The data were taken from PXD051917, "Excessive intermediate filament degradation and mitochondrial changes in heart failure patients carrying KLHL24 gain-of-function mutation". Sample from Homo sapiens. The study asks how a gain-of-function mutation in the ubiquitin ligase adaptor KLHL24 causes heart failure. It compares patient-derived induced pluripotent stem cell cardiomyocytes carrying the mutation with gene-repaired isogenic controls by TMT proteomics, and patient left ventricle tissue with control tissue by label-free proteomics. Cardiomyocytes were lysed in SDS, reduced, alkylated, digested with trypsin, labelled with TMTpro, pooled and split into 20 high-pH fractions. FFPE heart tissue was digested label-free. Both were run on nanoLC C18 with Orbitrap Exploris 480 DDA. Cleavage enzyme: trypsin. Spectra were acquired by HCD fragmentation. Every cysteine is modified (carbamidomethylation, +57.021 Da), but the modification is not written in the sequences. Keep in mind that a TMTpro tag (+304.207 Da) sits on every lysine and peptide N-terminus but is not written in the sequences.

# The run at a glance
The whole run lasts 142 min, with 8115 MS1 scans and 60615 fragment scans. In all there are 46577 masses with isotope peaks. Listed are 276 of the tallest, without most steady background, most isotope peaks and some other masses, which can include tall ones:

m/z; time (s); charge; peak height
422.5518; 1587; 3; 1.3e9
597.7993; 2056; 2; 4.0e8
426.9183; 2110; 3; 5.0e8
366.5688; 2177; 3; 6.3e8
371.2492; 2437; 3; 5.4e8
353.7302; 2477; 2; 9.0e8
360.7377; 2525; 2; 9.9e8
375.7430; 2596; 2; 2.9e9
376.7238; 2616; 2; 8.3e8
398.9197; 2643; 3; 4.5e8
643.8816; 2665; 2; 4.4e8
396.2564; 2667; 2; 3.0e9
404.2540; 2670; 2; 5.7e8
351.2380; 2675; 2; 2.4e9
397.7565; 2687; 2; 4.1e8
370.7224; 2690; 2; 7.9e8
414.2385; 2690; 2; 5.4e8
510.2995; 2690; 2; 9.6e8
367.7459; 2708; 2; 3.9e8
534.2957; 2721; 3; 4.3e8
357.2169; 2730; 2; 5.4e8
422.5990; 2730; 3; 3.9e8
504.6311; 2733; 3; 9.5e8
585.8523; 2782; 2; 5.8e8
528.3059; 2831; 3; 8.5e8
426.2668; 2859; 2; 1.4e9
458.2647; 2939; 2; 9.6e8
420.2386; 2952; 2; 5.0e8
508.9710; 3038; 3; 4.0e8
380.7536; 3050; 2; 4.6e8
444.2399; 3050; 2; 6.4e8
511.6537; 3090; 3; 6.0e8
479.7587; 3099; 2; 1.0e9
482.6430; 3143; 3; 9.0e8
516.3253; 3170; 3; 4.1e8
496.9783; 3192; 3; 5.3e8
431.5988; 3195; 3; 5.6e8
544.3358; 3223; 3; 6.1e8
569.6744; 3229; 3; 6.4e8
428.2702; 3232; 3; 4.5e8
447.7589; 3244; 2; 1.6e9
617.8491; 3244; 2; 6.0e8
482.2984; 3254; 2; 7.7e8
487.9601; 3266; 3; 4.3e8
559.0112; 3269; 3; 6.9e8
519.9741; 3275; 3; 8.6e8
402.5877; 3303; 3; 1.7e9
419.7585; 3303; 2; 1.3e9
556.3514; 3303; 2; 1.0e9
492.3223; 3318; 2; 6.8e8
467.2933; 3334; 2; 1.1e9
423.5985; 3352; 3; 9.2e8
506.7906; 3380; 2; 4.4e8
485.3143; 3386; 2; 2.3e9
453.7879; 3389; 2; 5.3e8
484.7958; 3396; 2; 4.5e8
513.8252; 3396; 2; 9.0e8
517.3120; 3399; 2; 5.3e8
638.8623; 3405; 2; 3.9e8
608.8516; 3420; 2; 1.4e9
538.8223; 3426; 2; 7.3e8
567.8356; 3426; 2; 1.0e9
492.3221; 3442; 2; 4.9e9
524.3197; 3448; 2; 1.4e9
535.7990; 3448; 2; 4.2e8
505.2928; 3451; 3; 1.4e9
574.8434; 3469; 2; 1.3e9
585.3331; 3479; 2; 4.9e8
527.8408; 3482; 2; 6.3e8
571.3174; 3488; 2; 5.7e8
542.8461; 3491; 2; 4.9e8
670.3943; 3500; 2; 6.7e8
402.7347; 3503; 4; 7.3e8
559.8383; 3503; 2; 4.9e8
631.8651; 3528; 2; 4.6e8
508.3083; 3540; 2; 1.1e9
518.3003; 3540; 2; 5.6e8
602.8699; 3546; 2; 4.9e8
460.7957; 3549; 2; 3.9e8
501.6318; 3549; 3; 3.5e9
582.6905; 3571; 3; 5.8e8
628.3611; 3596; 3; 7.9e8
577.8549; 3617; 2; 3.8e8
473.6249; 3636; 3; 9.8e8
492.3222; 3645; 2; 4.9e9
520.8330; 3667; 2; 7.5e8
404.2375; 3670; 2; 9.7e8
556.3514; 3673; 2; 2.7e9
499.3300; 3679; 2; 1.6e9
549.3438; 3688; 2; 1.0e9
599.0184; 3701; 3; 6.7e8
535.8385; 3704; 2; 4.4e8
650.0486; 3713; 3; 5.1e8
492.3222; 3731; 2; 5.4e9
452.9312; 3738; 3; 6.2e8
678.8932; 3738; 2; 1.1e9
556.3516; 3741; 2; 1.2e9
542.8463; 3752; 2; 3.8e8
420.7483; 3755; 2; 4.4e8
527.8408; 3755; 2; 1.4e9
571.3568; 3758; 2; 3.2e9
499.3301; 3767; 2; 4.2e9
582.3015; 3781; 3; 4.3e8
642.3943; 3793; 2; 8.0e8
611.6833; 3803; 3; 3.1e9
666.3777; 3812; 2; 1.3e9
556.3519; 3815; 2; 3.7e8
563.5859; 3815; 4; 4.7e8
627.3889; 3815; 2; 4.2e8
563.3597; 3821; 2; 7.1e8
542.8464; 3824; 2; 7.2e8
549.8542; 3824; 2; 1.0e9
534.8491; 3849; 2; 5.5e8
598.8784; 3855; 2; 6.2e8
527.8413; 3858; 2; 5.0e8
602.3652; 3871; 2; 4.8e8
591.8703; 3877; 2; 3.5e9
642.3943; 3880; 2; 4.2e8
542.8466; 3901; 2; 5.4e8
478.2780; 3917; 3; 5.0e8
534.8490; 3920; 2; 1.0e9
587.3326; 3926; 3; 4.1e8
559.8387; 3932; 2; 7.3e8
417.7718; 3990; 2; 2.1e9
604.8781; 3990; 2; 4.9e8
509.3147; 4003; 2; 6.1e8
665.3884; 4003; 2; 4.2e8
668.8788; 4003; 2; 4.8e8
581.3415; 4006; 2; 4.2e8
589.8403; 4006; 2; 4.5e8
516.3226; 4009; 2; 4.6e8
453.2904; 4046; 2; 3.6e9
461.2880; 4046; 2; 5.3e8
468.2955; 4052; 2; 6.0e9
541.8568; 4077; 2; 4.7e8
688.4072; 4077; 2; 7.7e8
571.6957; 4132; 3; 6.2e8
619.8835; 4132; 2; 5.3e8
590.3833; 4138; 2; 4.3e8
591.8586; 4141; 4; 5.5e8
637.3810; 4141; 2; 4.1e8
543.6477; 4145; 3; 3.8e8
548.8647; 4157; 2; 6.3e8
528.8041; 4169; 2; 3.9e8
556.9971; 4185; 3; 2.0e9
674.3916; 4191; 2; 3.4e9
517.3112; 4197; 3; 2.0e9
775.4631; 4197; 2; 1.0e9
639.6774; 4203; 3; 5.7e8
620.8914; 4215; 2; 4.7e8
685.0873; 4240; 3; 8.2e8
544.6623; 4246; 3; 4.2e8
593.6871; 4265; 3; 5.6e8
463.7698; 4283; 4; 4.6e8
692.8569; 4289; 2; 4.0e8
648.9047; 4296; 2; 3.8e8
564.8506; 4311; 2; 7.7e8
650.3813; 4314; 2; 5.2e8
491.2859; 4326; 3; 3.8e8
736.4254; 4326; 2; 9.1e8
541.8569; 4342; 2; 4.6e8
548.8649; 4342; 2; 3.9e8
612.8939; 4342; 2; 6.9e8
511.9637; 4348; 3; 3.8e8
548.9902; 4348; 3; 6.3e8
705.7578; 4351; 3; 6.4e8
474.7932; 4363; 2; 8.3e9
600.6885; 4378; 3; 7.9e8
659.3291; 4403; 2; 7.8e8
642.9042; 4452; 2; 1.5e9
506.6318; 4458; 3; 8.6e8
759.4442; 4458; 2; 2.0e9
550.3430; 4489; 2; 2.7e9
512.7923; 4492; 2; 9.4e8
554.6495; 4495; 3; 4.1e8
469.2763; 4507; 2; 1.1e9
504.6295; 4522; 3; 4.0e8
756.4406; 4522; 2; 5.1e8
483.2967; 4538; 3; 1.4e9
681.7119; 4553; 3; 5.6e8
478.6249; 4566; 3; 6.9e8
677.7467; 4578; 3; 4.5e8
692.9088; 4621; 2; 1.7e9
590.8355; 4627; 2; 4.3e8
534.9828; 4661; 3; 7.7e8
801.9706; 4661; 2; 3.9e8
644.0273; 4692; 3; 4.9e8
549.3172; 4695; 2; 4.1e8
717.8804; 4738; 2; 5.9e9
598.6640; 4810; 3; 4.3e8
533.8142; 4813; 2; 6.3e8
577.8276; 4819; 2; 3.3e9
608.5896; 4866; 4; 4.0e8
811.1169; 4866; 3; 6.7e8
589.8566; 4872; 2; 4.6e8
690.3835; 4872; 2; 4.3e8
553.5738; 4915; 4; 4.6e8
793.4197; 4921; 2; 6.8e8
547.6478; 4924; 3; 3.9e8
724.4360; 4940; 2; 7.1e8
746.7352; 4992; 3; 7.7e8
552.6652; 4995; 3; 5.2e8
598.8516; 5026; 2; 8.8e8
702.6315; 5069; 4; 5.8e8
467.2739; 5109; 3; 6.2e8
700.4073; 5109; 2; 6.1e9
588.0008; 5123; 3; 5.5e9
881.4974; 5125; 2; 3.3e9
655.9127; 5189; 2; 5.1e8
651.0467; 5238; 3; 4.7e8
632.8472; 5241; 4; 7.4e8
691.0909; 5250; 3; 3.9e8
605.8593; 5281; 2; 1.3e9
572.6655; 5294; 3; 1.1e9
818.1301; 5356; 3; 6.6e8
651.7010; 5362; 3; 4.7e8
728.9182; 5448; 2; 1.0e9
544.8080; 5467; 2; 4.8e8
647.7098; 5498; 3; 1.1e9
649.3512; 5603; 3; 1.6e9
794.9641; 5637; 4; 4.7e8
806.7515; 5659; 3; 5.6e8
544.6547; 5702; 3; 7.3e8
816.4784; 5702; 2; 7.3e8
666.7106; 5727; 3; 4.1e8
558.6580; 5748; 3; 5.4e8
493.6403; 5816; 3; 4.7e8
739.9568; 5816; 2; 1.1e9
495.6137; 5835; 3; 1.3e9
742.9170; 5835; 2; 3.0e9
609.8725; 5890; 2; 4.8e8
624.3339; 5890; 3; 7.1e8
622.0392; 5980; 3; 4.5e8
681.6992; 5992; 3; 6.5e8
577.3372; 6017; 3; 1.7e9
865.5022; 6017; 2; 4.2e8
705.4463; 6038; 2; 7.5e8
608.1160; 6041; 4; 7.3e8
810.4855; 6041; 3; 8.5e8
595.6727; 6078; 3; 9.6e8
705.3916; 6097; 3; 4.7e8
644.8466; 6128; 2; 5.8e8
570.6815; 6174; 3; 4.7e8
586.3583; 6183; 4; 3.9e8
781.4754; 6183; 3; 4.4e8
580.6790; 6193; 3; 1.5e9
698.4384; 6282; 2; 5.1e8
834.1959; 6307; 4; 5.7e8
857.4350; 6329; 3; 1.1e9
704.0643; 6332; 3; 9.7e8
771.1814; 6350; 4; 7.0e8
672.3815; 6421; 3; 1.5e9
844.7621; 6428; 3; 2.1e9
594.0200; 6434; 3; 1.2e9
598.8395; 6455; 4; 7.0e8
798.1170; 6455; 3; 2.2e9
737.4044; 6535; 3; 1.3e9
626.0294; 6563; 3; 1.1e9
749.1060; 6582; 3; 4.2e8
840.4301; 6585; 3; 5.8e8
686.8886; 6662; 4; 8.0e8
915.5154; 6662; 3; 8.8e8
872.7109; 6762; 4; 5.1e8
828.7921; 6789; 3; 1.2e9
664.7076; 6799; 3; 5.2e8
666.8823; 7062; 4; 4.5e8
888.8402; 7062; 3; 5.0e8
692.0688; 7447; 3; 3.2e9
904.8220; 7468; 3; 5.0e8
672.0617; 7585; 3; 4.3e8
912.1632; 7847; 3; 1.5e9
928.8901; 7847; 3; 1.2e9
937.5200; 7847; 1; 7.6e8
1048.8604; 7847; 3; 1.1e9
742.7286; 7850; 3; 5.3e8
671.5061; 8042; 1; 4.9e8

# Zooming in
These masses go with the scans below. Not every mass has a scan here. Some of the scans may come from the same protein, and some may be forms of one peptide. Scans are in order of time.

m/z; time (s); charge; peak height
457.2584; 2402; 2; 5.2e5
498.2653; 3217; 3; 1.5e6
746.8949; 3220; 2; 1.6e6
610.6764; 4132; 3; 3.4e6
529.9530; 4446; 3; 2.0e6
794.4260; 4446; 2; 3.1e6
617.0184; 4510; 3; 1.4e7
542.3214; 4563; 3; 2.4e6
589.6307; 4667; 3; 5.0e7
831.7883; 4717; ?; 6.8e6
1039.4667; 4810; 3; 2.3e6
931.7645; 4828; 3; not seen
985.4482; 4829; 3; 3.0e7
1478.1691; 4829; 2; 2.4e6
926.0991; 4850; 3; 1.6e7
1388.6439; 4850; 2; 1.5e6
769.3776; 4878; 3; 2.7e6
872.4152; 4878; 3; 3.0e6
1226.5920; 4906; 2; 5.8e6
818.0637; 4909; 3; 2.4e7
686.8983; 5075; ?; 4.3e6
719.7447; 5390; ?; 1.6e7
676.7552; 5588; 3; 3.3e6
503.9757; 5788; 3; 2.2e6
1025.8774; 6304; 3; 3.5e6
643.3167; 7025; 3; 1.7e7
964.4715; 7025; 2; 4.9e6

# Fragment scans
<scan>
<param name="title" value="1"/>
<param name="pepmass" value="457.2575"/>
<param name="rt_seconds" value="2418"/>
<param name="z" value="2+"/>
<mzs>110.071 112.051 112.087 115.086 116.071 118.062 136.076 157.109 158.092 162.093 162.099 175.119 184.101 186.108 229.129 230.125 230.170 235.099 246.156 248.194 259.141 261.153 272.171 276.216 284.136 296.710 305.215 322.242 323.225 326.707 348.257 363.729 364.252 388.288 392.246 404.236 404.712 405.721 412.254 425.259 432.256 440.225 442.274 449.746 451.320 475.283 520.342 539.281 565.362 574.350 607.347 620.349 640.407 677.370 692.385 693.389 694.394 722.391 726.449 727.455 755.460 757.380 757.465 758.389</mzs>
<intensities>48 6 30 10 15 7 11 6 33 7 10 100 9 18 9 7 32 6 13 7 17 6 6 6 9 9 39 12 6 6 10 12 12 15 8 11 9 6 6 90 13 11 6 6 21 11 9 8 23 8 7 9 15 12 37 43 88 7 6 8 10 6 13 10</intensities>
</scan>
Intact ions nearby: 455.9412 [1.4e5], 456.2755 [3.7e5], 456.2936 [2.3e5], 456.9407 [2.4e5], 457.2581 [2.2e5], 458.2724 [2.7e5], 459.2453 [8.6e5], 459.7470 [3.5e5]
Putative peptide: no confident match

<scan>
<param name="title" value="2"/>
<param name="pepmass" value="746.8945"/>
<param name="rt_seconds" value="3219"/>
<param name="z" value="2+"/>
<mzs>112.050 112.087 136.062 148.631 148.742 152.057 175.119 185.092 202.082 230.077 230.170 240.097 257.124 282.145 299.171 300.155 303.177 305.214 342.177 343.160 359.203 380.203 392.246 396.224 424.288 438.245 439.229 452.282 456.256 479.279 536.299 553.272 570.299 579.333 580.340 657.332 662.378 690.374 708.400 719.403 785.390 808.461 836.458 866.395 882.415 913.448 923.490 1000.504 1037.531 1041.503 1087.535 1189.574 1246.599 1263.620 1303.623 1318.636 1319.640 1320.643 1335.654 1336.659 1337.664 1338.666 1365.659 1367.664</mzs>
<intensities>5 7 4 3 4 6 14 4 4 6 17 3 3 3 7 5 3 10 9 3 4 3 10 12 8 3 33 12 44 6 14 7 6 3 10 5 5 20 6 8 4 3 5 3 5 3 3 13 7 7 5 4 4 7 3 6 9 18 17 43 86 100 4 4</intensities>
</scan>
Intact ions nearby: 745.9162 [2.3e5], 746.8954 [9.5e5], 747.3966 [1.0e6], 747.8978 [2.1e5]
Putative peptide: FQQQSNPPSR (confidence 0.99)
Fragment ions: y1 (175.119), y3 (359.203), y4 (456.256), y5 (570.299), y6 (657.332), y7 (785.390), y8 (913.448), y9 (1041.503), b1 (452.282), b2 (580.340), b3 (708.400), b4 (836.458), b5 (923.490), b6 (1037.531), y3-NH3 (342.177), y4-H2O (438.245), y4-NH3 (439.229), y5-NH3 (553.272), a1 (424.288), a4 (808.461), internal-PPS (282.145), imm. R-NH3 (112.087), intact tag (305.214)

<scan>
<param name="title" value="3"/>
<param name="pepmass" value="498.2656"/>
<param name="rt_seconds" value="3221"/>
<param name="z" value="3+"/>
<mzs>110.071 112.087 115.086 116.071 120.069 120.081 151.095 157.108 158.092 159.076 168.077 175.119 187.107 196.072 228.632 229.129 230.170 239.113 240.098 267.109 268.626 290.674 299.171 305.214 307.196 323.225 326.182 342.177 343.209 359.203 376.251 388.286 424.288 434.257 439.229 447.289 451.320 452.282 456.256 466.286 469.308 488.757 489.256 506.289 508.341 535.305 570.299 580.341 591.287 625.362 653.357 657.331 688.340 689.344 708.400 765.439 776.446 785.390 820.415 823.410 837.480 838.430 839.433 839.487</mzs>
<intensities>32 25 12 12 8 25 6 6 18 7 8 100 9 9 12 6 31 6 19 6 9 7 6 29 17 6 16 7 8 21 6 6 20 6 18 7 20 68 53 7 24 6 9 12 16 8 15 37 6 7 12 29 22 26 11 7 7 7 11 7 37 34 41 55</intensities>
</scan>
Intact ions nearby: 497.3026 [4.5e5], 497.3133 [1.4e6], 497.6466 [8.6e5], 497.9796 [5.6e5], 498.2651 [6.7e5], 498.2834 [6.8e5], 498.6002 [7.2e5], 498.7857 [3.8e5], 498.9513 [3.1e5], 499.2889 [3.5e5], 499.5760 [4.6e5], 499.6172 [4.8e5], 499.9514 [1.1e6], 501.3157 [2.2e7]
The same neutral mass as scan 2, in a different charge state and at about the same time. The peaks in common include that scan's b2, b3, y1, y3, y4, y5, y6 and y7.
Putative peptide: FQQQSNPPSR (confidence 0.99)
Fragment ions: y1 (175.119), y3 (359.203), y4 (456.256), y4++ (228.632), y5 (570.299), y6 (657.331), y7 (785.390), b1 (452.282), b2 (580.341), b3 (708.400), y1-H2O (157.108), y1-NH3 (158.092), y3-NH3 (342.177), y4-NH3 (439.229), a1 (424.288), imm. R-NH3 (112.087), imm. F (120.081), intact tag (305.214)

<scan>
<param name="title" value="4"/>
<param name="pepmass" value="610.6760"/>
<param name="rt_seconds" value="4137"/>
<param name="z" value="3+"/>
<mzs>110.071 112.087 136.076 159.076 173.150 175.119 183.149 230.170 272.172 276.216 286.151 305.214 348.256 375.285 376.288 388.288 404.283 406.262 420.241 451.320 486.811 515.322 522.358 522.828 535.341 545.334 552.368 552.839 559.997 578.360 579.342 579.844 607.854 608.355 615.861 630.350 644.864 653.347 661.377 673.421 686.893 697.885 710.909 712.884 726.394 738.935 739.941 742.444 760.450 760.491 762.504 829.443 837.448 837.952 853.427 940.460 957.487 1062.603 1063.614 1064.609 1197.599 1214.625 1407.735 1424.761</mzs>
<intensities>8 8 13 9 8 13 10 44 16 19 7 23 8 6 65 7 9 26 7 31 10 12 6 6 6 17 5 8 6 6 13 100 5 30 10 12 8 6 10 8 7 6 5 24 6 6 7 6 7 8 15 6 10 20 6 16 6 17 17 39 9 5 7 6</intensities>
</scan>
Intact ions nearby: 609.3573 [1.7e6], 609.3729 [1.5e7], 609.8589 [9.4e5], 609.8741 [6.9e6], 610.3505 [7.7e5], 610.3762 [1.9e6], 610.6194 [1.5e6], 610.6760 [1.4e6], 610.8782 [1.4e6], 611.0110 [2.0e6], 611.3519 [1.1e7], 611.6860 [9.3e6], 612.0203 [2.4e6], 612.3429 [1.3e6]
Putative peptide: TPLGSISAENQRPR (confidence 0.99)
Fragment ions: y1 (175.119), y2 (272.172), y8 (957.487), y11 (1214.625), y13 (1424.761), y13++ (712.884), b1 (406.262), b4 (673.421), b5 (760.450), y5-NH3 (653.347), y7-NH3 (853.427), y8-NH3 (940.460), y11-NH3 (1197.599), y13-NH3 (1407.735), b5-H2O (742.444), imm. R-NH3 (112.087), intact tag (305.214)

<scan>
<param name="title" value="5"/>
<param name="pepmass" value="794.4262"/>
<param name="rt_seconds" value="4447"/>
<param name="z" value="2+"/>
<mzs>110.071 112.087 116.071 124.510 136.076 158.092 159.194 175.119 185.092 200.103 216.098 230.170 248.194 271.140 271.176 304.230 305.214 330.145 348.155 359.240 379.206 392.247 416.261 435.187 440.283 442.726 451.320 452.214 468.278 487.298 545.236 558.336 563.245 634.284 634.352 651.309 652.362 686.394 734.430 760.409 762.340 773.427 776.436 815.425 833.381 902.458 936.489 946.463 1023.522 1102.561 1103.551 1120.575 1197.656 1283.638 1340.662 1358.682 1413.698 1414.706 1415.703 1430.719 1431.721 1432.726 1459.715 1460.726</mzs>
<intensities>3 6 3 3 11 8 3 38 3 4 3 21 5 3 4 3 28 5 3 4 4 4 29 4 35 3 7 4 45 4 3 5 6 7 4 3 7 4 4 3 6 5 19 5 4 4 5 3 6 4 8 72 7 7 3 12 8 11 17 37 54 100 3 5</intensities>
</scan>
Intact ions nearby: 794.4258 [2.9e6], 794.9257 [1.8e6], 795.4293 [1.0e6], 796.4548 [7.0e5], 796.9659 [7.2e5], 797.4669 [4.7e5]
Putative peptide: YPSYSQAQALR (confidence 0.99)
Fragment ions: y1 (175.119), y3 (359.240), y4 (487.298), y5 (558.336), y6 (686.394), y7 (773.427), y8 (936.489), y9 (1023.522), y10 (1120.575), b1 (468.278), b3 (652.362), b4 (815.425), b5 (902.458), y1-NH3 (158.092), y2-NH3 (271.176), y10-H2O (1102.561), y10-NH3 (1103.551), b3-H2O (634.352), a1 (440.283), internal-AQA (271.140), internal-PSY-H2O (330.145), internal-PSY (348.155), internal-PSYS (435.187), internal-PSYSQ (563.245), internal-PSYSQA (634.284), imm. R-NH3 (112.087), imm. Y (136.076), intact tag (305.214)

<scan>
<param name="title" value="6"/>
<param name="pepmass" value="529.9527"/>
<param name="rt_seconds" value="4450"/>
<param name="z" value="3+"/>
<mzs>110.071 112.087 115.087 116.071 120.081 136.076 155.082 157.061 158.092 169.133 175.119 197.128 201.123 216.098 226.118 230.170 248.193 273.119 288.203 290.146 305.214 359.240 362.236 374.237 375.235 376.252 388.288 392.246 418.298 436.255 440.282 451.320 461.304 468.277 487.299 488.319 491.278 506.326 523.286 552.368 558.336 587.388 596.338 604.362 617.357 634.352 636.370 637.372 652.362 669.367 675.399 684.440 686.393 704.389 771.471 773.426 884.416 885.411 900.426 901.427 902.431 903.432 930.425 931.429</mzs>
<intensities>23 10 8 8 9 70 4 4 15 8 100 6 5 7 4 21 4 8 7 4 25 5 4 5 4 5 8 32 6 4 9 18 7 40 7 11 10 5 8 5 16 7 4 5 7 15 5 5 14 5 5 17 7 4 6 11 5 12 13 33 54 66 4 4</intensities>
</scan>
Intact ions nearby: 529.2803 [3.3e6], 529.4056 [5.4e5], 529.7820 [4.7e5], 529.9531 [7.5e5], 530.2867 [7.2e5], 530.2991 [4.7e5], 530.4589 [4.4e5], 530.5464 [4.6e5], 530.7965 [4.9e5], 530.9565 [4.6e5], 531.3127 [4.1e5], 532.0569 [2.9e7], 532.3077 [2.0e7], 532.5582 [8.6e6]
Same neutral mass as scan 5, at another charge and at about the same time. Shared peaks include scan 5's b1, b3, y1, y3, y4, y5, y6 and y7.
Putative peptide: YPSYSQAQALR (confidence 0.99)
Fragment ions: y1 (175.119), y2 (288.203), y3 (359.240), y4 (487.299), y5 (558.336), y6 (686.393), y7 (773.426), b1 (468.277), b3 (652.362), y1-NH3 (158.092), y6-NH3 (669.367), b3-H2O (634.352), a1 (440.282), imm. R-NH3 (112.087), imm. Y (136.076), intact tag (305.214)

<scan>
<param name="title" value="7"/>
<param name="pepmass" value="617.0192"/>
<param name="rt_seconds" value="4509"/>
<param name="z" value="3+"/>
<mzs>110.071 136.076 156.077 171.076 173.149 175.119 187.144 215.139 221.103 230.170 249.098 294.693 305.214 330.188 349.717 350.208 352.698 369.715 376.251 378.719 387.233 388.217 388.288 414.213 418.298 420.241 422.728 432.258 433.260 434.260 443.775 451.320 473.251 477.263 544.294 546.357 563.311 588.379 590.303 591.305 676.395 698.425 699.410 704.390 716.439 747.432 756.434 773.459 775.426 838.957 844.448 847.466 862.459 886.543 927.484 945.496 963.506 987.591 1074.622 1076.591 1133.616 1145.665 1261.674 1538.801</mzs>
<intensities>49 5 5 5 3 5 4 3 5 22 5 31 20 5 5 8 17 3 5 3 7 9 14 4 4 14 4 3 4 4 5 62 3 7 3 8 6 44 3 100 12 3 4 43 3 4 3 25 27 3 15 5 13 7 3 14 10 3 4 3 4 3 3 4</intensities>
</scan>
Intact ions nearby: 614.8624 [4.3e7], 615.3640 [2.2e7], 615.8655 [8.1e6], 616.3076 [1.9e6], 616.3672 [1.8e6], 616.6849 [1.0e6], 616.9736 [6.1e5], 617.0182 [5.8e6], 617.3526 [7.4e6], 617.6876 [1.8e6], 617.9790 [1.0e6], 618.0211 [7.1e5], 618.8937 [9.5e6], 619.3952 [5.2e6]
Putative peptide: DGNLASTLGQHK (confidence 0.99)
Fragment ions: y1 (451.320), y2 (588.379), y2++ (294.693), y3 (716.439), y4 (773.459), y4++ (387.233), y5 (886.543), y5++ (443.775), y6 (987.591), y7 (1074.622), y8 (1145.665), b1 (420.241), b2 (477.263), b3 (591.305), b4 (704.390), b5 (775.426), b6 (862.459), b7 (963.506), b8 (1076.591), b9 (1133.616), b10 (1261.674), y3-H2O (698.425), y3-NH3 (699.410), y3-NH3++ (350.208), y4-NH3 (756.434), y4-NH3++ (378.719), b6-H2O (844.448), b7-H2O (945.496), a3 (563.311), a4 (676.395), a5 (747.432), internal-TL-CO (187.144), internal-TL (215.139), imm. H (110.071), intact tag (305.214)

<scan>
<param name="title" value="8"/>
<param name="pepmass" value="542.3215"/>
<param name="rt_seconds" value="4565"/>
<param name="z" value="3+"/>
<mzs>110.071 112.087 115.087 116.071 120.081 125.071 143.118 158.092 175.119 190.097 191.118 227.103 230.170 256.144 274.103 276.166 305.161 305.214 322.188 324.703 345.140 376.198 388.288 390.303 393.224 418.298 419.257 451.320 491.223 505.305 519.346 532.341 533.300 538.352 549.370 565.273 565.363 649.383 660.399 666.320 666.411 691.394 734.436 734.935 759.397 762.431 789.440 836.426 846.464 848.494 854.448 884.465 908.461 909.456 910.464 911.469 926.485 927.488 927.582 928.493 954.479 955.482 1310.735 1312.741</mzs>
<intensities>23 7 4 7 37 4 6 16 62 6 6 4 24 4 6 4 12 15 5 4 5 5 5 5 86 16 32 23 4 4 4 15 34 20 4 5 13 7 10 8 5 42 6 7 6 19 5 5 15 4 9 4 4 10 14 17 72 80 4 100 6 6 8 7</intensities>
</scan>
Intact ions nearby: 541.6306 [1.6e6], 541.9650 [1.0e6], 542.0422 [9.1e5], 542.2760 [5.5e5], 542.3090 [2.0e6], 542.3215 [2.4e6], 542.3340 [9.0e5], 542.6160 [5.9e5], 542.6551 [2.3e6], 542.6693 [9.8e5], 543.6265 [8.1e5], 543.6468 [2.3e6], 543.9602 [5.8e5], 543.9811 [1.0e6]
Putative peptide: NLQEGLQSK (confidence 0.90)
Fragment ions: y1 (451.320), y2 (538.352), y3 (666.411), b1 (419.257), b2 (532.341), b3 (660.399), b4 (789.440), b5 (846.464), y3-NH3 (649.383), y3-H2O++ (324.703), intact tag (305.214)
Likely co-fragmented peptide: LTGDAFR (2+, m/z 542.31): y1 (175.119), y2 (322.188), y3 (393.224), b2 (519.346), y5 (565.273), y6 (666.320), b4 (691.394), b5 (762.431)

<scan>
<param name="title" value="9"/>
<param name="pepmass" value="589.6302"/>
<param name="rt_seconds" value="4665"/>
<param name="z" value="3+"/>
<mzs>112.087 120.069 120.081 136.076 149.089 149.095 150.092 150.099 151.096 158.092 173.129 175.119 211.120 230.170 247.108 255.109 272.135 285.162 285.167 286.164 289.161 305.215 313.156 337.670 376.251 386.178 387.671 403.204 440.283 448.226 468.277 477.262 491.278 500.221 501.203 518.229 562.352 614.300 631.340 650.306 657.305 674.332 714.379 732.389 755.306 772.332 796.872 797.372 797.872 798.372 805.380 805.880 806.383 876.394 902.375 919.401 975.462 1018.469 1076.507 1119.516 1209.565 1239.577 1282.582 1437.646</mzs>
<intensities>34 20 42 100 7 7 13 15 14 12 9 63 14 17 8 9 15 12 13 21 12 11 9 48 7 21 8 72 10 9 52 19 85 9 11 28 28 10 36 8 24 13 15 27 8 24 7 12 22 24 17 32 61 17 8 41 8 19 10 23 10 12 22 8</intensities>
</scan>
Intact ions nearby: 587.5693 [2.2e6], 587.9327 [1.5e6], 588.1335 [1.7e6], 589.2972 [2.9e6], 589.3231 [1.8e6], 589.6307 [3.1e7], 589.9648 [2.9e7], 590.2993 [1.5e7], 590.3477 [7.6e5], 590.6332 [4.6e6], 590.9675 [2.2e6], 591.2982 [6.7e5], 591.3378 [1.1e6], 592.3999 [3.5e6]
Putative peptide: YYTVFDRDNNR (confidence 0.99)
Fragment ions: y1 (175.119), y2 (289.161), y3 (403.204), y4 (518.229), y5 (674.332), y5++ (337.670), y10++ (650.306), b1 (468.277), b2 (631.340), b3 (732.389), y1-NH3 (158.092), y2-NH3 (272.135), y3-NH3 (386.178), y4-H2O (500.221), y4-NH3 (501.203), y5-NH3 (657.305), y6-NH3 (772.332), y7-NH3 (919.401), y8-NH3 (1018.469), y9-NH3 (1119.516), y10-NH3 (1282.582), b3-H2O (714.379), a1 (440.283), imm. R-NH3 (112.087), imm. F (120.081), imm. Y (136.076), intact tag (305.215)

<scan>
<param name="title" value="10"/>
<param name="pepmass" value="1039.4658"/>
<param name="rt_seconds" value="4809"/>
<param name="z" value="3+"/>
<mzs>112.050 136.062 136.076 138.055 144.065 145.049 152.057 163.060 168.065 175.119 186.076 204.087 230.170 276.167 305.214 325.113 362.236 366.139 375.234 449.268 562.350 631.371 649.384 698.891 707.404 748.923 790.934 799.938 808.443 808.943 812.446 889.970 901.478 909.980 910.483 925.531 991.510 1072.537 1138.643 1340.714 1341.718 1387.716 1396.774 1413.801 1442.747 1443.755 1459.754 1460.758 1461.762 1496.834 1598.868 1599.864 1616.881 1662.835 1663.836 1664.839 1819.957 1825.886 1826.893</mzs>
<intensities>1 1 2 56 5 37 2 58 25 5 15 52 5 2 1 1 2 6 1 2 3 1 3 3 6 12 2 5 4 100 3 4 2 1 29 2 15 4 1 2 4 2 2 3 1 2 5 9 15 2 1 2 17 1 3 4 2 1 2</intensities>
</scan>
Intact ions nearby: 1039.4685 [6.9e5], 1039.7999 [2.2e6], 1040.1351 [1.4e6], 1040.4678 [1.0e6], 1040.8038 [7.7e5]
Putative peptide: GSLSYLN[Glycan:HexNAc2Hex8]VTR (confidence 0.90)
Fragment ions: y1 (175.119), y2 (276.167), y3 (375.234), b1 (362.236), b2 (449.268), b3 (562.350), b4 (649.384), b5 (812.446), b6 (925.531), b8 (1138.643), b4-H2O (631.371), HexNAc fragment oxonium (138.055), HexNAc fragment oxonium (144.065), HexNAc-2H2O oxonium (168.065), HexNAc-H2O oxonium (186.076), HexNAc oxonium (204.087), HexHexNAc oxonium (366.139), Y0++ (707.404), Y1++ (808.943), Y2++ (910.483), Y3++ (991.510), Y4++ (1072.537), Y0 (1413.801), Y1 (1616.881), Y2 (1819.957), imm. Y (136.076), intact tag (305.214)

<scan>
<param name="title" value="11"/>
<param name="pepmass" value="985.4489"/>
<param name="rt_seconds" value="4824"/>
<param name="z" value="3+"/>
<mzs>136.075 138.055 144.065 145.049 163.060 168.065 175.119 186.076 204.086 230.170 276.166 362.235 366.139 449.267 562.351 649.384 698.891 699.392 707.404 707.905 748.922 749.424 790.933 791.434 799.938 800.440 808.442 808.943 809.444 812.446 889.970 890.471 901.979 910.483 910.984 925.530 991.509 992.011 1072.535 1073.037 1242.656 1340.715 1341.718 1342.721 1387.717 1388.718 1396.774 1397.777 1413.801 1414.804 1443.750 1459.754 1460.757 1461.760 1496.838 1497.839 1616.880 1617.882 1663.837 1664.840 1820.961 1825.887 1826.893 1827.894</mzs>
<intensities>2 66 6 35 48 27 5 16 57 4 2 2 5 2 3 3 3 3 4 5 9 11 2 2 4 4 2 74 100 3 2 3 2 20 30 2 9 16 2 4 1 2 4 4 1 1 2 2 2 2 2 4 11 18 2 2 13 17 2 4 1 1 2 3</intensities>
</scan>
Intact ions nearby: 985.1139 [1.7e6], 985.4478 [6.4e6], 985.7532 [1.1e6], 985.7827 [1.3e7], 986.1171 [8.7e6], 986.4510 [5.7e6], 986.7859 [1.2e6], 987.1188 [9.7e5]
Putative peptide: GSLSYLN[Glycan:HexNAc2Hex7]VTR (confidence 0.90)
Fragment ions: y1 (175.119), y2 (276.166), b1 (362.235), b2 (449.267), b3 (562.351), b4 (649.384), b5 (812.446), b6 (925.530), HexNAc fragment oxonium (138.055), HexNAc fragment oxonium (144.065), HexNAc-2H2O oxonium (168.065), HexNAc-H2O oxonium (186.076), HexNAc oxonium (204.086), HexHexNAc oxonium (366.139), Y0++ (707.404), Y1++ (808.943), Y2++ (910.483), Y3++ (991.509), Y4++ (1072.535), Y0 (1413.801), Y1 (1616.880), imm. Y (136.075), Y0++ iso1 (707.905), Y1++ iso1 (809.444), Y2++ iso1 (910.984), Y3++ iso1 (992.011), Y4++ iso1 (1073.037), Y0 iso1 (1414.804), Y1 iso1 (1617.882)

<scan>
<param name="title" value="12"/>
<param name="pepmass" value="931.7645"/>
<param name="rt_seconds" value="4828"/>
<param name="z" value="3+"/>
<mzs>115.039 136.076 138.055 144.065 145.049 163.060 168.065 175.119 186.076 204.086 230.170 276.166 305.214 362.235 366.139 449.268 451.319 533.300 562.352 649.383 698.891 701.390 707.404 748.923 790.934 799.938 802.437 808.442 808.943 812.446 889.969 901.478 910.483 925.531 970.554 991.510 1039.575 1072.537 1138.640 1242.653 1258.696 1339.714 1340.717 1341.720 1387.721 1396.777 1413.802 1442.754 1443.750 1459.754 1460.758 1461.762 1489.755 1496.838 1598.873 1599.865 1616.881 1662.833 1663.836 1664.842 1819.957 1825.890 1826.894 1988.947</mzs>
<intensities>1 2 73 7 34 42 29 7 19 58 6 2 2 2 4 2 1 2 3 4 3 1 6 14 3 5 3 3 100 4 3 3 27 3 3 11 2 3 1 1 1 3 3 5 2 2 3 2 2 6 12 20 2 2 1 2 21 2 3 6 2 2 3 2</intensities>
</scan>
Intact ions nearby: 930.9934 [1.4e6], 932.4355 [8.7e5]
Putative peptide: GSLSYLN[Glycan:HexNAc2Hex6]VTR with an M+1 precursor (confidence 0.90)
Fragment ions: y1 (175.119), y2 (276.166), b1 (362.235), b2 (449.268), b3 (562.352), b4 (649.383), b5 (812.446), b6 (925.531), b7 (1039.575), b8 (1138.640), HexNAc fragment oxonium (138.055), HexNAc fragment oxonium (144.065), HexNAc-2H2O oxonium (168.065), HexNAc-H2O oxonium (186.076), HexNAc oxonium (204.086), HexHexNAc oxonium (366.139), Y0++ (707.404), Y1++ (808.943), Y2++ (910.483), Y3++ (991.510), Y4++ (1072.537), Y0 (1413.802), Y1 (1616.881), Y2 (1819.957), imm. Y (136.076), intact tag (305.214)

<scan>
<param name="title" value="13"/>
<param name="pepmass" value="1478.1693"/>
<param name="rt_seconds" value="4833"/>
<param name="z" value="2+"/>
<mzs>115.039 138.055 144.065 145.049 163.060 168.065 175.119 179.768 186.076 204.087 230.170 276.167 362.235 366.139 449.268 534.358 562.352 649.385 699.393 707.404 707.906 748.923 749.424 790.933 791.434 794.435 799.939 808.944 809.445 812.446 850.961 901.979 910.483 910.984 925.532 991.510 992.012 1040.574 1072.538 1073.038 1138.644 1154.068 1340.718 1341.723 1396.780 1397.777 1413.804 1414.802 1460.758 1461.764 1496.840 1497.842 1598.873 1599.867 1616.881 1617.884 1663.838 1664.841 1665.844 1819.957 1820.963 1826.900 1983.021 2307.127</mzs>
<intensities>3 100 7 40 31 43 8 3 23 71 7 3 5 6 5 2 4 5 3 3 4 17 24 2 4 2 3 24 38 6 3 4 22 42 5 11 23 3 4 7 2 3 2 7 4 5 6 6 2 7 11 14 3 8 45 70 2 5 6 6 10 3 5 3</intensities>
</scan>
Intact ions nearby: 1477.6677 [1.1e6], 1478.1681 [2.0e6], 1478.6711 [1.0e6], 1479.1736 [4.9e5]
Putative peptide: GSLSYLN[Glycan:HexNAc2Hex7]VTR with an M+1 precursor (confidence 0.90)
Fragment ions: y1 (175.119), y2 (276.167), b1 (362.235), b2 (449.268), b3 (562.352), b4 (649.385), b5 (812.446), b6 (925.532), b8 (1138.644), b5-H2O (794.435), a3 (534.358), HexNAc fragment oxonium (138.055), HexNAc fragment oxonium (144.065), HexNAc-2H2O oxonium (168.065), HexNAc-H2O oxonium (186.076), HexNAc oxonium (204.087), HexHexNAc oxonium (366.139), Y0++ (707.404), Y1++ (808.944), Y2++ (910.483), Y3++ (991.510), Y4++ (1072.538), Y0 (1413.804), Y1 (1616.881), Y2 (1819.957), Y0++ iso1 (707.906), Y1++ iso1 (809.445), Y2++ iso1 (910.984), Y3++ iso1 (992.012), Y4++ iso1 (1073.038), Y0 iso1 (1414.802), Y1 iso1 (1617.884), Y2 iso1 (1820.963)

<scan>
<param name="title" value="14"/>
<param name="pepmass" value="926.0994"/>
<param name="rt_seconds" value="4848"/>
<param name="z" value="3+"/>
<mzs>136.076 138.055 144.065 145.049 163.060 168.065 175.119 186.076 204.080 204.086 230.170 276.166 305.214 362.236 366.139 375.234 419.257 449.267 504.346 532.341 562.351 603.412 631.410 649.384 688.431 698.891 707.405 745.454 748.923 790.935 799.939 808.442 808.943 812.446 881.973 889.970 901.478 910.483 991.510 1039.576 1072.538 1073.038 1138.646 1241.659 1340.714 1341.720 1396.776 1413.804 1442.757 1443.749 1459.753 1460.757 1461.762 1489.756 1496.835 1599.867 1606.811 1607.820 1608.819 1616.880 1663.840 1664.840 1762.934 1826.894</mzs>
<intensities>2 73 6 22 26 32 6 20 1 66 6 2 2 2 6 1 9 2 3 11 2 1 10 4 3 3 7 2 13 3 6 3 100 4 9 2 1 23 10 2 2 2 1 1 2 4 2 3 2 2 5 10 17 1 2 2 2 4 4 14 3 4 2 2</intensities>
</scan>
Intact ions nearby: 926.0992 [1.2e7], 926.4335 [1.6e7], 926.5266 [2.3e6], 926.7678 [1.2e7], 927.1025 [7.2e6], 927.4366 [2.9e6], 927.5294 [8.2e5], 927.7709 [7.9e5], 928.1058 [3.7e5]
Putative peptide: GSLSYLN[Glycan:HexNAc2Hex5Fuc1]VTR (confidence 0.90)
Fragment ions: y1 (175.119), y2 (276.166), y3 (375.234), b1 (362.236), b2 (449.267), b3 (562.351), b4 (649.384), b5 (812.446), b7 (1039.576), b8 (1138.646), HexNAc fragment oxonium (138.055), HexNAc fragment oxonium (144.065), HexNAc-2H2O oxonium (168.065), HexNAc-H2O oxonium (186.076), HexNAc oxonium (204.086), HexHexNAc oxonium (366.139), Y0++ (707.405), Y1++ (808.943), Y1+Fuc++ (881.973), Y2++ (910.483), Y3++ (991.510), Y4++ (1072.538), Y0 (1413.804), Y1 (1616.880), Y1+Fuc (1762.934), imm. Y (136.076), intact tag (305.214), Y4++ iso1 (1073.038)

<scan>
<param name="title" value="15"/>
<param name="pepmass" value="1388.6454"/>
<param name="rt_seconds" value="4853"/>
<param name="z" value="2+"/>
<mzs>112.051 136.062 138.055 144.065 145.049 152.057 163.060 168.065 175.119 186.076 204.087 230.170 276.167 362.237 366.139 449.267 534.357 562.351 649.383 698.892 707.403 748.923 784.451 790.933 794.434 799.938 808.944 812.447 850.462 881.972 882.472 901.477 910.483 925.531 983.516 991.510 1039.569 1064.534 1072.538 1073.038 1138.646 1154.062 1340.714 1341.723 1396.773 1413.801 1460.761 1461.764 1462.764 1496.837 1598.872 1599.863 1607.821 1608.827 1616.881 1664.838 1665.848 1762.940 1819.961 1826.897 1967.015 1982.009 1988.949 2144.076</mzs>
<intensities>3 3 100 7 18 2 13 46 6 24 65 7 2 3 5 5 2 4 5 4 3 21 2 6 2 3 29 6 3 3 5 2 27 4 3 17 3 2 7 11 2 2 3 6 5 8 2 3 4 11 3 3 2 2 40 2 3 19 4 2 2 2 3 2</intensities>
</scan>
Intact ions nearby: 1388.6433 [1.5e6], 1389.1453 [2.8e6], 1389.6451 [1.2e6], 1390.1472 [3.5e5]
Putative peptide: GSLSYLN[Glycan:HexNAc2Hex5Fuc1]VTR (confidence 0.90)
Fragment ions: y1 (175.119), y2 (276.167), b1 (362.237), b2 (449.267), b3 (562.351), b4 (649.383), b5 (812.447), b6 (925.531), b7 (1039.569), b8 (1138.646), b5-H2O (794.434), a3 (534.357), a5 (784.451), HexNAc fragment oxonium (138.055), HexNAc fragment oxonium (144.065), HexNAc-2H2O oxonium (168.065), HexNAc-H2O oxonium (186.076), HexNAc oxonium (204.087), HexHexNAc oxonium (366.139), Y0++ (707.403), Y1++ (808.944), Y1+Fuc++ (881.972), Y2++ (910.483), Y2+Fuc++ (983.516), Y3++ (991.510), Y4++ (1072.538), Y0 (1413.801), Y1 (1616.881), Y1+Fuc (1762.940), Y2 (1819.961), Y3 (1982.009), Y4 (2144.076), Y1+Fuc++ iso1 (882.472), Y4++ iso1 (1073.038)

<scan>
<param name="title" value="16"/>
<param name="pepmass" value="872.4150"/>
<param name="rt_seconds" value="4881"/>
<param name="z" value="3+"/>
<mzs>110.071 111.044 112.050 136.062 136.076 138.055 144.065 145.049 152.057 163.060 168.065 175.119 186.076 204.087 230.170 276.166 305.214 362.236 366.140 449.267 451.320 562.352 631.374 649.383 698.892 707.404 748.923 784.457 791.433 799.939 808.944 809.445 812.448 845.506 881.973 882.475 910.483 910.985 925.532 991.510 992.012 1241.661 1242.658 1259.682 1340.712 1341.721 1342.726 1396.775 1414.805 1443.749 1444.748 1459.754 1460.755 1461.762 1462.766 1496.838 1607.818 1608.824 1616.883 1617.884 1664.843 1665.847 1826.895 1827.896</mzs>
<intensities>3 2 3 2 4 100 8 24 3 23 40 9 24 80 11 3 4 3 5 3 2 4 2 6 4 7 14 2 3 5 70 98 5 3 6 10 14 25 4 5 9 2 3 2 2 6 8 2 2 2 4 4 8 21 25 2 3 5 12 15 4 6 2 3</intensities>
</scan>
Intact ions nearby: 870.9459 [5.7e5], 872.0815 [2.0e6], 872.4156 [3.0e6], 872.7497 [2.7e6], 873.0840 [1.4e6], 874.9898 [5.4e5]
Putative peptide: GSLSYLN[Glycan:HexNAc2Hex4Fuc1]VTR with an M+1 precursor (confidence 0.90)
Fragment ions: y1 (175.119), y2 (276.166), b1 (362.236), b2 (449.267), b3 (562.352), b4 (649.383), b5 (812.448), b6 (925.532), b4-H2O (631.374), a5 (784.457), HexNAc fragment oxonium (138.055), HexNAc fragment oxonium (144.065), HexNAc-2H2O oxonium (168.065), HexNAc-H2O oxonium (186.076), HexNAc oxonium (204.087), HexHexNAc oxonium (366.140), Y0++ (707.404), Y1++ (808.944), Y1+Fuc++ (881.973), Y2++ (910.483), Y3++ (991.510), Y1 (1616.883), imm. Y (136.076), intact tag (305.214), Y1++ iso1 (809.445), Y1+Fuc++ iso1 (882.475), Y2++ iso1 (910.985), Y3++ iso1 (992.012), Y1 iso1 (1617.884)

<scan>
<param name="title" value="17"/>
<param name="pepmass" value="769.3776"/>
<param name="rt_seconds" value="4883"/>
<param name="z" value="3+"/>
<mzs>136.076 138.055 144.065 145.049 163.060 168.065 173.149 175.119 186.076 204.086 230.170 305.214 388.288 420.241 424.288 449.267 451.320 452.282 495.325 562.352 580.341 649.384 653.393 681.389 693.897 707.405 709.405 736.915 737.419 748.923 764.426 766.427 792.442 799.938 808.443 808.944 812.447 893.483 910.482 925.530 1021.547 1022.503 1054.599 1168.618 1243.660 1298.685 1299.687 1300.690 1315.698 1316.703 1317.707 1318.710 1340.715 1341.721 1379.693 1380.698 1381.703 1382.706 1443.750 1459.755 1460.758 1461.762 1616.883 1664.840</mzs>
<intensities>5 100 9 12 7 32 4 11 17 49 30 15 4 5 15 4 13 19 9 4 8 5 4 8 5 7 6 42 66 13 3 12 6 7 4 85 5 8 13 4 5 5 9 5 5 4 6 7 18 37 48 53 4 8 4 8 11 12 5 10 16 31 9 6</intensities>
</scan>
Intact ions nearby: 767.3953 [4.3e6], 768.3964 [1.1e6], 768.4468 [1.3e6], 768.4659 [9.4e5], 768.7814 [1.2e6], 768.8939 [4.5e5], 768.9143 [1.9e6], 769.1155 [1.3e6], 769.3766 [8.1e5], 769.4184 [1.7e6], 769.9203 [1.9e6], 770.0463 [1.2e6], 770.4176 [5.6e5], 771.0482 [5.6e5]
Putative peptide: GSLSYLN[Glycan:HexNAc2Hex3]VTR (confidence 0.90)
Fragment ions: y1 (175.119), b2 (449.267), b3 (562.352), b4 (649.384), b5 (812.447), b6 (925.530), HexNAc fragment oxonium (138.055), HexNAc fragment oxonium (144.065), HexNAc-2H2O oxonium (168.065), HexNAc-H2O oxonium (186.076), HexNAc oxonium (204.086), Y0++ (707.405), Y1++ (808.944), Y2++ (910.482), Y1 (1616.883), imm. Y (136.076), intact tag (305.214)

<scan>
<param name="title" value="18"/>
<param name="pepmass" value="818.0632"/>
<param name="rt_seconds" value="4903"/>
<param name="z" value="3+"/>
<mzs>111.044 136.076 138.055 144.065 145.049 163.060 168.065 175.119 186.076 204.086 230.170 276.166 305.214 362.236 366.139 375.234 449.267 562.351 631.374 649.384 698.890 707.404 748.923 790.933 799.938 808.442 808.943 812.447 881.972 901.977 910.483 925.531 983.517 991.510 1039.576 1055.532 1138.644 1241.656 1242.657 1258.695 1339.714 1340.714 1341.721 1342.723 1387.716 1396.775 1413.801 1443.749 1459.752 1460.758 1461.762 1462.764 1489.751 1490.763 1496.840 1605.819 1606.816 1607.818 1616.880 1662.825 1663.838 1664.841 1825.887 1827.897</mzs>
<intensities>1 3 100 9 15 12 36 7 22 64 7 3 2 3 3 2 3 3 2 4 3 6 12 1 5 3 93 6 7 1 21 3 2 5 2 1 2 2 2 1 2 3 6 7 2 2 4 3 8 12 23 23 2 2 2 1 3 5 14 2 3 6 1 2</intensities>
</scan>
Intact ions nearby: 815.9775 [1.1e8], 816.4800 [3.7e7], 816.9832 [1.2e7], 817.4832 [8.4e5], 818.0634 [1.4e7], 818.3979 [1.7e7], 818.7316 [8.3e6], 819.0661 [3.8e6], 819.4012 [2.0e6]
Putative peptide: GSLSYLN[Glycan:HexNAc2Hex3Fuc1]VTR (confidence 0.90)
Fragment ions: y1 (175.119), y2 (276.166), y3 (375.234), b1 (362.236), b2 (449.267), b3 (562.351), b4 (649.384), b5 (812.447), b6 (925.531), b7 (1039.576), b8 (1138.644), b4-H2O (631.374), HexNAc fragment oxonium (138.055), HexNAc fragment oxonium (144.065), HexNAc-2H2O oxonium (168.065), HexNAc-H2O oxonium (186.076), HexNAc oxonium (204.086), HexHexNAc oxonium (366.139), Y0++ (707.404), Y1++ (808.943), Y1+Fuc++ (881.972), Y2++ (910.483), Y2+Fuc++ (983.517), Y3++ (991.510), Y0 (1413.801), Y1 (1616.880), imm. Y (136.076), intact tag (305.214)

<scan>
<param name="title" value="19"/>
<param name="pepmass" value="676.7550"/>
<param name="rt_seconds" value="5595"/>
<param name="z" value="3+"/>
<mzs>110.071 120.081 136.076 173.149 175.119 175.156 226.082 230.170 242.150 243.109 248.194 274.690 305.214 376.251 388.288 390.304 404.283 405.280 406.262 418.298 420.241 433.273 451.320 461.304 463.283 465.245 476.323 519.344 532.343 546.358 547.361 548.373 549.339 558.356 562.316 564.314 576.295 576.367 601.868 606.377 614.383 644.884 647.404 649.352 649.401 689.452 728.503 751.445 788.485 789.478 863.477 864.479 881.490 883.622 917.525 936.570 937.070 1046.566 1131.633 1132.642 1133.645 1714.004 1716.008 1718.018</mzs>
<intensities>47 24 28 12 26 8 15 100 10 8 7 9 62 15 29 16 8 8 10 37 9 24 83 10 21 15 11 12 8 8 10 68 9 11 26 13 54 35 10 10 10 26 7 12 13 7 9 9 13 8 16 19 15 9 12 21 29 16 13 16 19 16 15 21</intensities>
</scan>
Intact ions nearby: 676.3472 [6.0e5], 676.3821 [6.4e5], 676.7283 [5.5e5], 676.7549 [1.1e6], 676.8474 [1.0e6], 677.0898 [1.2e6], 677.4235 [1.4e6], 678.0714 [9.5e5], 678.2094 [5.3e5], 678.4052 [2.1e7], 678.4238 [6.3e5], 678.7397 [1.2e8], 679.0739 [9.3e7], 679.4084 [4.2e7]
Putative peptide: QELLEEVKK (confidence 0.99)
Fragment ions: y1 (451.320), y2 (883.622), b1 (433.273), b2 (562.316), b4 (788.485), b5 (917.525), b6 (1046.566), b8++ (789.478), y4-H2O++ (547.361), a1 (405.280), a3 (647.404), intact tag (305.214)

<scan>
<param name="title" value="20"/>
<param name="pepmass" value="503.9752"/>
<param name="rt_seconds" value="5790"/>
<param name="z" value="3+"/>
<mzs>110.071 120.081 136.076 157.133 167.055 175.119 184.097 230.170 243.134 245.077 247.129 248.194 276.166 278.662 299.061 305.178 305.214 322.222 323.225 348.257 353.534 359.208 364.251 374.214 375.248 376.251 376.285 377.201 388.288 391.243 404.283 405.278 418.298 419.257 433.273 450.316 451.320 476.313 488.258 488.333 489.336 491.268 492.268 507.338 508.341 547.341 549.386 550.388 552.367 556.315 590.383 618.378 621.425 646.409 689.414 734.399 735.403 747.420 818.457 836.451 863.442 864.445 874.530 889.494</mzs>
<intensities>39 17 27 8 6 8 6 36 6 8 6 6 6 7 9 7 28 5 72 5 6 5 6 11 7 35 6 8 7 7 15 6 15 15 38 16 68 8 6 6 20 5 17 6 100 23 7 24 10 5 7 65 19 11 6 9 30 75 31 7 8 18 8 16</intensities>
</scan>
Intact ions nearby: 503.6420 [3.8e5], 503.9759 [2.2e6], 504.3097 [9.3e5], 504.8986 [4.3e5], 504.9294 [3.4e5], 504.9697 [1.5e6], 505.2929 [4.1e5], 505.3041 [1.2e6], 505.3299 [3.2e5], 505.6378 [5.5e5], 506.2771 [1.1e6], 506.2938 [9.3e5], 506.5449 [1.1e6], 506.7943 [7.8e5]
Putative peptide: AELEAALGK (confidence 0.95)
Fragment ions: y1 (451.320), y2 (508.341), y3 (621.425), b1 (376.251), b3 (618.378), b4 (747.420), b5 (818.457), b6 (889.494), y6-H2O (874.530), a1 (348.257), a3 (590.383), intact tag (305.214)

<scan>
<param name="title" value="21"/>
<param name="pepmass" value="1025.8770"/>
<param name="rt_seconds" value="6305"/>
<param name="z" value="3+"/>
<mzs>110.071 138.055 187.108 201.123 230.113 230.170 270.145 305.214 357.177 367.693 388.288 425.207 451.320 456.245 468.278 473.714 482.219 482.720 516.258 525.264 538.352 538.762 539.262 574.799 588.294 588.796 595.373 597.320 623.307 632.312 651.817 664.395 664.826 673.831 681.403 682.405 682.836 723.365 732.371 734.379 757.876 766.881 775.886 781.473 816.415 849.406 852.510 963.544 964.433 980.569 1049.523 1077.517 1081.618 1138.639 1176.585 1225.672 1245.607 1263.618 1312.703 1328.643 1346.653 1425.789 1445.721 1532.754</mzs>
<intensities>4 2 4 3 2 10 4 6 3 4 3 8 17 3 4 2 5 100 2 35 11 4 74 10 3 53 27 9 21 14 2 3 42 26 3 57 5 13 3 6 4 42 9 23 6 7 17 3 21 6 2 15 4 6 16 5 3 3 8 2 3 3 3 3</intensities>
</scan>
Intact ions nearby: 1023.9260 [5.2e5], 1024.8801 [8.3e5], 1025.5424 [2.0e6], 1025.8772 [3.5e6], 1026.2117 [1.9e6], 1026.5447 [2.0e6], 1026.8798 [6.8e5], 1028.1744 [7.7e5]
Putative peptide: not identified

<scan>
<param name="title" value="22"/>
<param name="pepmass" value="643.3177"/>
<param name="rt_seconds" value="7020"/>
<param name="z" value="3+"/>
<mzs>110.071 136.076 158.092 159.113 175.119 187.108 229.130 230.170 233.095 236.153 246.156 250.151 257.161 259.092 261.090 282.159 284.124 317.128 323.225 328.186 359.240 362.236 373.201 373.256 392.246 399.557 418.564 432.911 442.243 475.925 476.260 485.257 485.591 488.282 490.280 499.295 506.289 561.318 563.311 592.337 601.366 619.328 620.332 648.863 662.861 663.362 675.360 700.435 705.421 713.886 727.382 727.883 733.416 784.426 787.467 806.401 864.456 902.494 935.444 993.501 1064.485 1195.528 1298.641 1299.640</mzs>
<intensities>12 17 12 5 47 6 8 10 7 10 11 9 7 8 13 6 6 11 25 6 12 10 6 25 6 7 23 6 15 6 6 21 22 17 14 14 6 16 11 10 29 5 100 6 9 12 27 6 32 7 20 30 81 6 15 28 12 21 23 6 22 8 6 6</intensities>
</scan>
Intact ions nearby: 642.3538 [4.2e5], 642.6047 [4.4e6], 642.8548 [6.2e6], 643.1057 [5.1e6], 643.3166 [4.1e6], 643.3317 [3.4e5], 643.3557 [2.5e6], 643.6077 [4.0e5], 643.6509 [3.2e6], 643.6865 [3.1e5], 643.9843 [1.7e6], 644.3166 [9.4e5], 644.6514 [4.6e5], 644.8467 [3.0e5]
Putative peptide: SGGGGLMEEMNAMLAR (confidence 0.99)
Fragment ions: y1 (175.119), y2 (246.156), y3 (359.240), y4 (490.280), y5 (561.318), y6 (675.360), y7 (806.401), y8 (935.444), y9 (1064.485), y10 (1195.528), b1 (392.246), b3 (506.289), b4 (563.311), b5 (620.332), b6 (733.416), b7 (864.456), b8 (993.501), y1-NH3 (158.092), y2-NH3 (229.130), b3-H2O (488.282), a5 (592.337), a6 (705.421), internal-ME-CO (233.095), internal-EE (259.092), internal-ME (261.090), internal-MNA (317.128)

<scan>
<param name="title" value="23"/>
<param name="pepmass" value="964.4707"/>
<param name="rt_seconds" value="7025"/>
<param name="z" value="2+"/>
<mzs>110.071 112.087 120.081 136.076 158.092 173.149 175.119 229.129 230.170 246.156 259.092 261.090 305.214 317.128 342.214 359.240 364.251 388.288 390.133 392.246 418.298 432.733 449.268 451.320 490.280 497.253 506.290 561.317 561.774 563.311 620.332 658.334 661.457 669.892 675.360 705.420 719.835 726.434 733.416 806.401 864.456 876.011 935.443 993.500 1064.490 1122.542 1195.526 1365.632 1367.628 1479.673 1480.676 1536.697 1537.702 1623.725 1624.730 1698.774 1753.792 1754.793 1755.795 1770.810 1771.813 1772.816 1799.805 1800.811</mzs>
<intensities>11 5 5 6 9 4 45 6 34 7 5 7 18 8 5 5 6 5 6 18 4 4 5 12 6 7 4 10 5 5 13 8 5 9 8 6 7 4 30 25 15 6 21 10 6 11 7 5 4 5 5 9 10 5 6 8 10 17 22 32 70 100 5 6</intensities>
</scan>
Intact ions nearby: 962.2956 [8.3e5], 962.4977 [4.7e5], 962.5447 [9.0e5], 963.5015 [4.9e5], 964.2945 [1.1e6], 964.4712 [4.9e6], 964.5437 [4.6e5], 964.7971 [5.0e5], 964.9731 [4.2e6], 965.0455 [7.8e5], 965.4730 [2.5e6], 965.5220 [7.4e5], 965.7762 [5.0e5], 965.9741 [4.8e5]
The same neutral mass as scan 22, in a different charge state and at about the same time. Shared peaks include scan 22's y3, y4, y5, y6, y7, y8, y9 and y10.
Putative peptide: SGGGGLMEEMNAMLAR (confidence 0.99)
Fragment ions: y1 (175.119), y2 (246.156), y3 (359.240), y4 (490.280), y5 (561.317), y6 (675.360), y7 (806.401), y8 (935.443), y9 (1064.490), y10 (1195.526), y12 (1365.632), y14 (1479.673), y15 (1536.697), b1 (392.246), b2 (449.268), b3 (506.290), b4 (563.311), b5 (620.332), b6 (733.416), b7 (864.456), b8 (993.500), b9 (1122.542), b11 (1367.628), y1-NH3 (158.092), y2-NH3 (229.129), y3-NH3 (342.214), y6-NH3 (658.334), a1 (364.251), a6 (705.420), internal-EE (259.092), internal-ME (261.090), internal-MNA (317.128), internal-MEE (390.133), imm. R-NH3 (112.087), intact tag (305.214), y14 iso1 (1480.676), y15 iso1 (1537.702)

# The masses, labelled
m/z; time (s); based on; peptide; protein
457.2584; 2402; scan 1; unassigned; -
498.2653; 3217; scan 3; FQQQSNPPSR; TANC1
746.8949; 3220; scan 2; FQQQSNPPSR; TANC1
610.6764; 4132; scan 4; TPLGSISAENQRPR; TANC1
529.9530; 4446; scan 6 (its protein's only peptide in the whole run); YPSYSQAQALR; JMJD7 (rests on one peptide)
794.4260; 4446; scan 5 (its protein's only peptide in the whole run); YPSYSQAQALR; JMJD7 (rests on one peptide)
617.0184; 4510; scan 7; DGNLASTLGQHK; TBL1XR1 (or a close relative)
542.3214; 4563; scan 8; NLQEGLQSK; TANC1
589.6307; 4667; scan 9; YYTVFDRDNNR; CTSD
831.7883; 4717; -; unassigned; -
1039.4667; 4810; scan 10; GSLSYLN[Glycan:HexNAc2Hex8]VTR; CTSD
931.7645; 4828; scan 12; GSLSYLN[Glycan:HexNAc2Hex6]VTR with an M+1 precursor; CTSD
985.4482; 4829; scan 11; GSLSYLN[Glycan:HexNAc2Hex7]VTR; CTSD
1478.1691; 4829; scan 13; GSLSYLN[Glycan:HexNAc2Hex7]VTR with an M+1 precursor; CTSD
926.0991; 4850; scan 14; GSLSYLN[Glycan:HexNAc2Hex5Fuc1]VTR; CTSD
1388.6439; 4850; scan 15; GSLSYLN[Glycan:HexNAc2Hex5Fuc1]VTR; CTSD
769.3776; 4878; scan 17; GSLSYLN[Glycan:HexNAc2Hex3]VTR; CTSD
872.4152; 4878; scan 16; GSLSYLN[Glycan:HexNAc2Hex4Fuc1]VTR with an M+1 precursor; CTSD
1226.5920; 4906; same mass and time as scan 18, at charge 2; GSLSYLN[Glycan:HexNAc2Hex3Fuc1]VTR; CTSD
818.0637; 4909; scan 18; GSLSYLN[Glycan:HexNAc2Hex3Fuc1]VTR; CTSD
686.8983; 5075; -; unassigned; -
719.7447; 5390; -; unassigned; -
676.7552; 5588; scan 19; QELLEEVKK; VASP
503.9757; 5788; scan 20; AELEAALGK; VMA12 (or a close relative)
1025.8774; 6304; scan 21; unassigned; -
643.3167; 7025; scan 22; SGGGGLMEEMNAMLAR; VASP
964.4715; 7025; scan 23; SGGGGLMEEMNAMLAR; VASP

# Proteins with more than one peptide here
- Scans 2, 3, 4 and 8: 3 peptides of Protein TANC1 (TANC1, Q9C0D5). These scans cover residues 478-491, 1490-1498 and 1733-1742 of its 1861 residues.
- Scans 9, 10, 11, 12, 13, 14, 15, 16, 17 and 18: 2 peptides of Cathepsin D (CTSD, P07339). These scans cover residues 257-266 and 393-403 of its 412 residues.
- Scans 19, 22 and 23: 2 peptides of Vasodilator-stimulated phosphoprotein (VASP, P50552). These scans cover residues 258-273 and 349-357 of its 380 residues.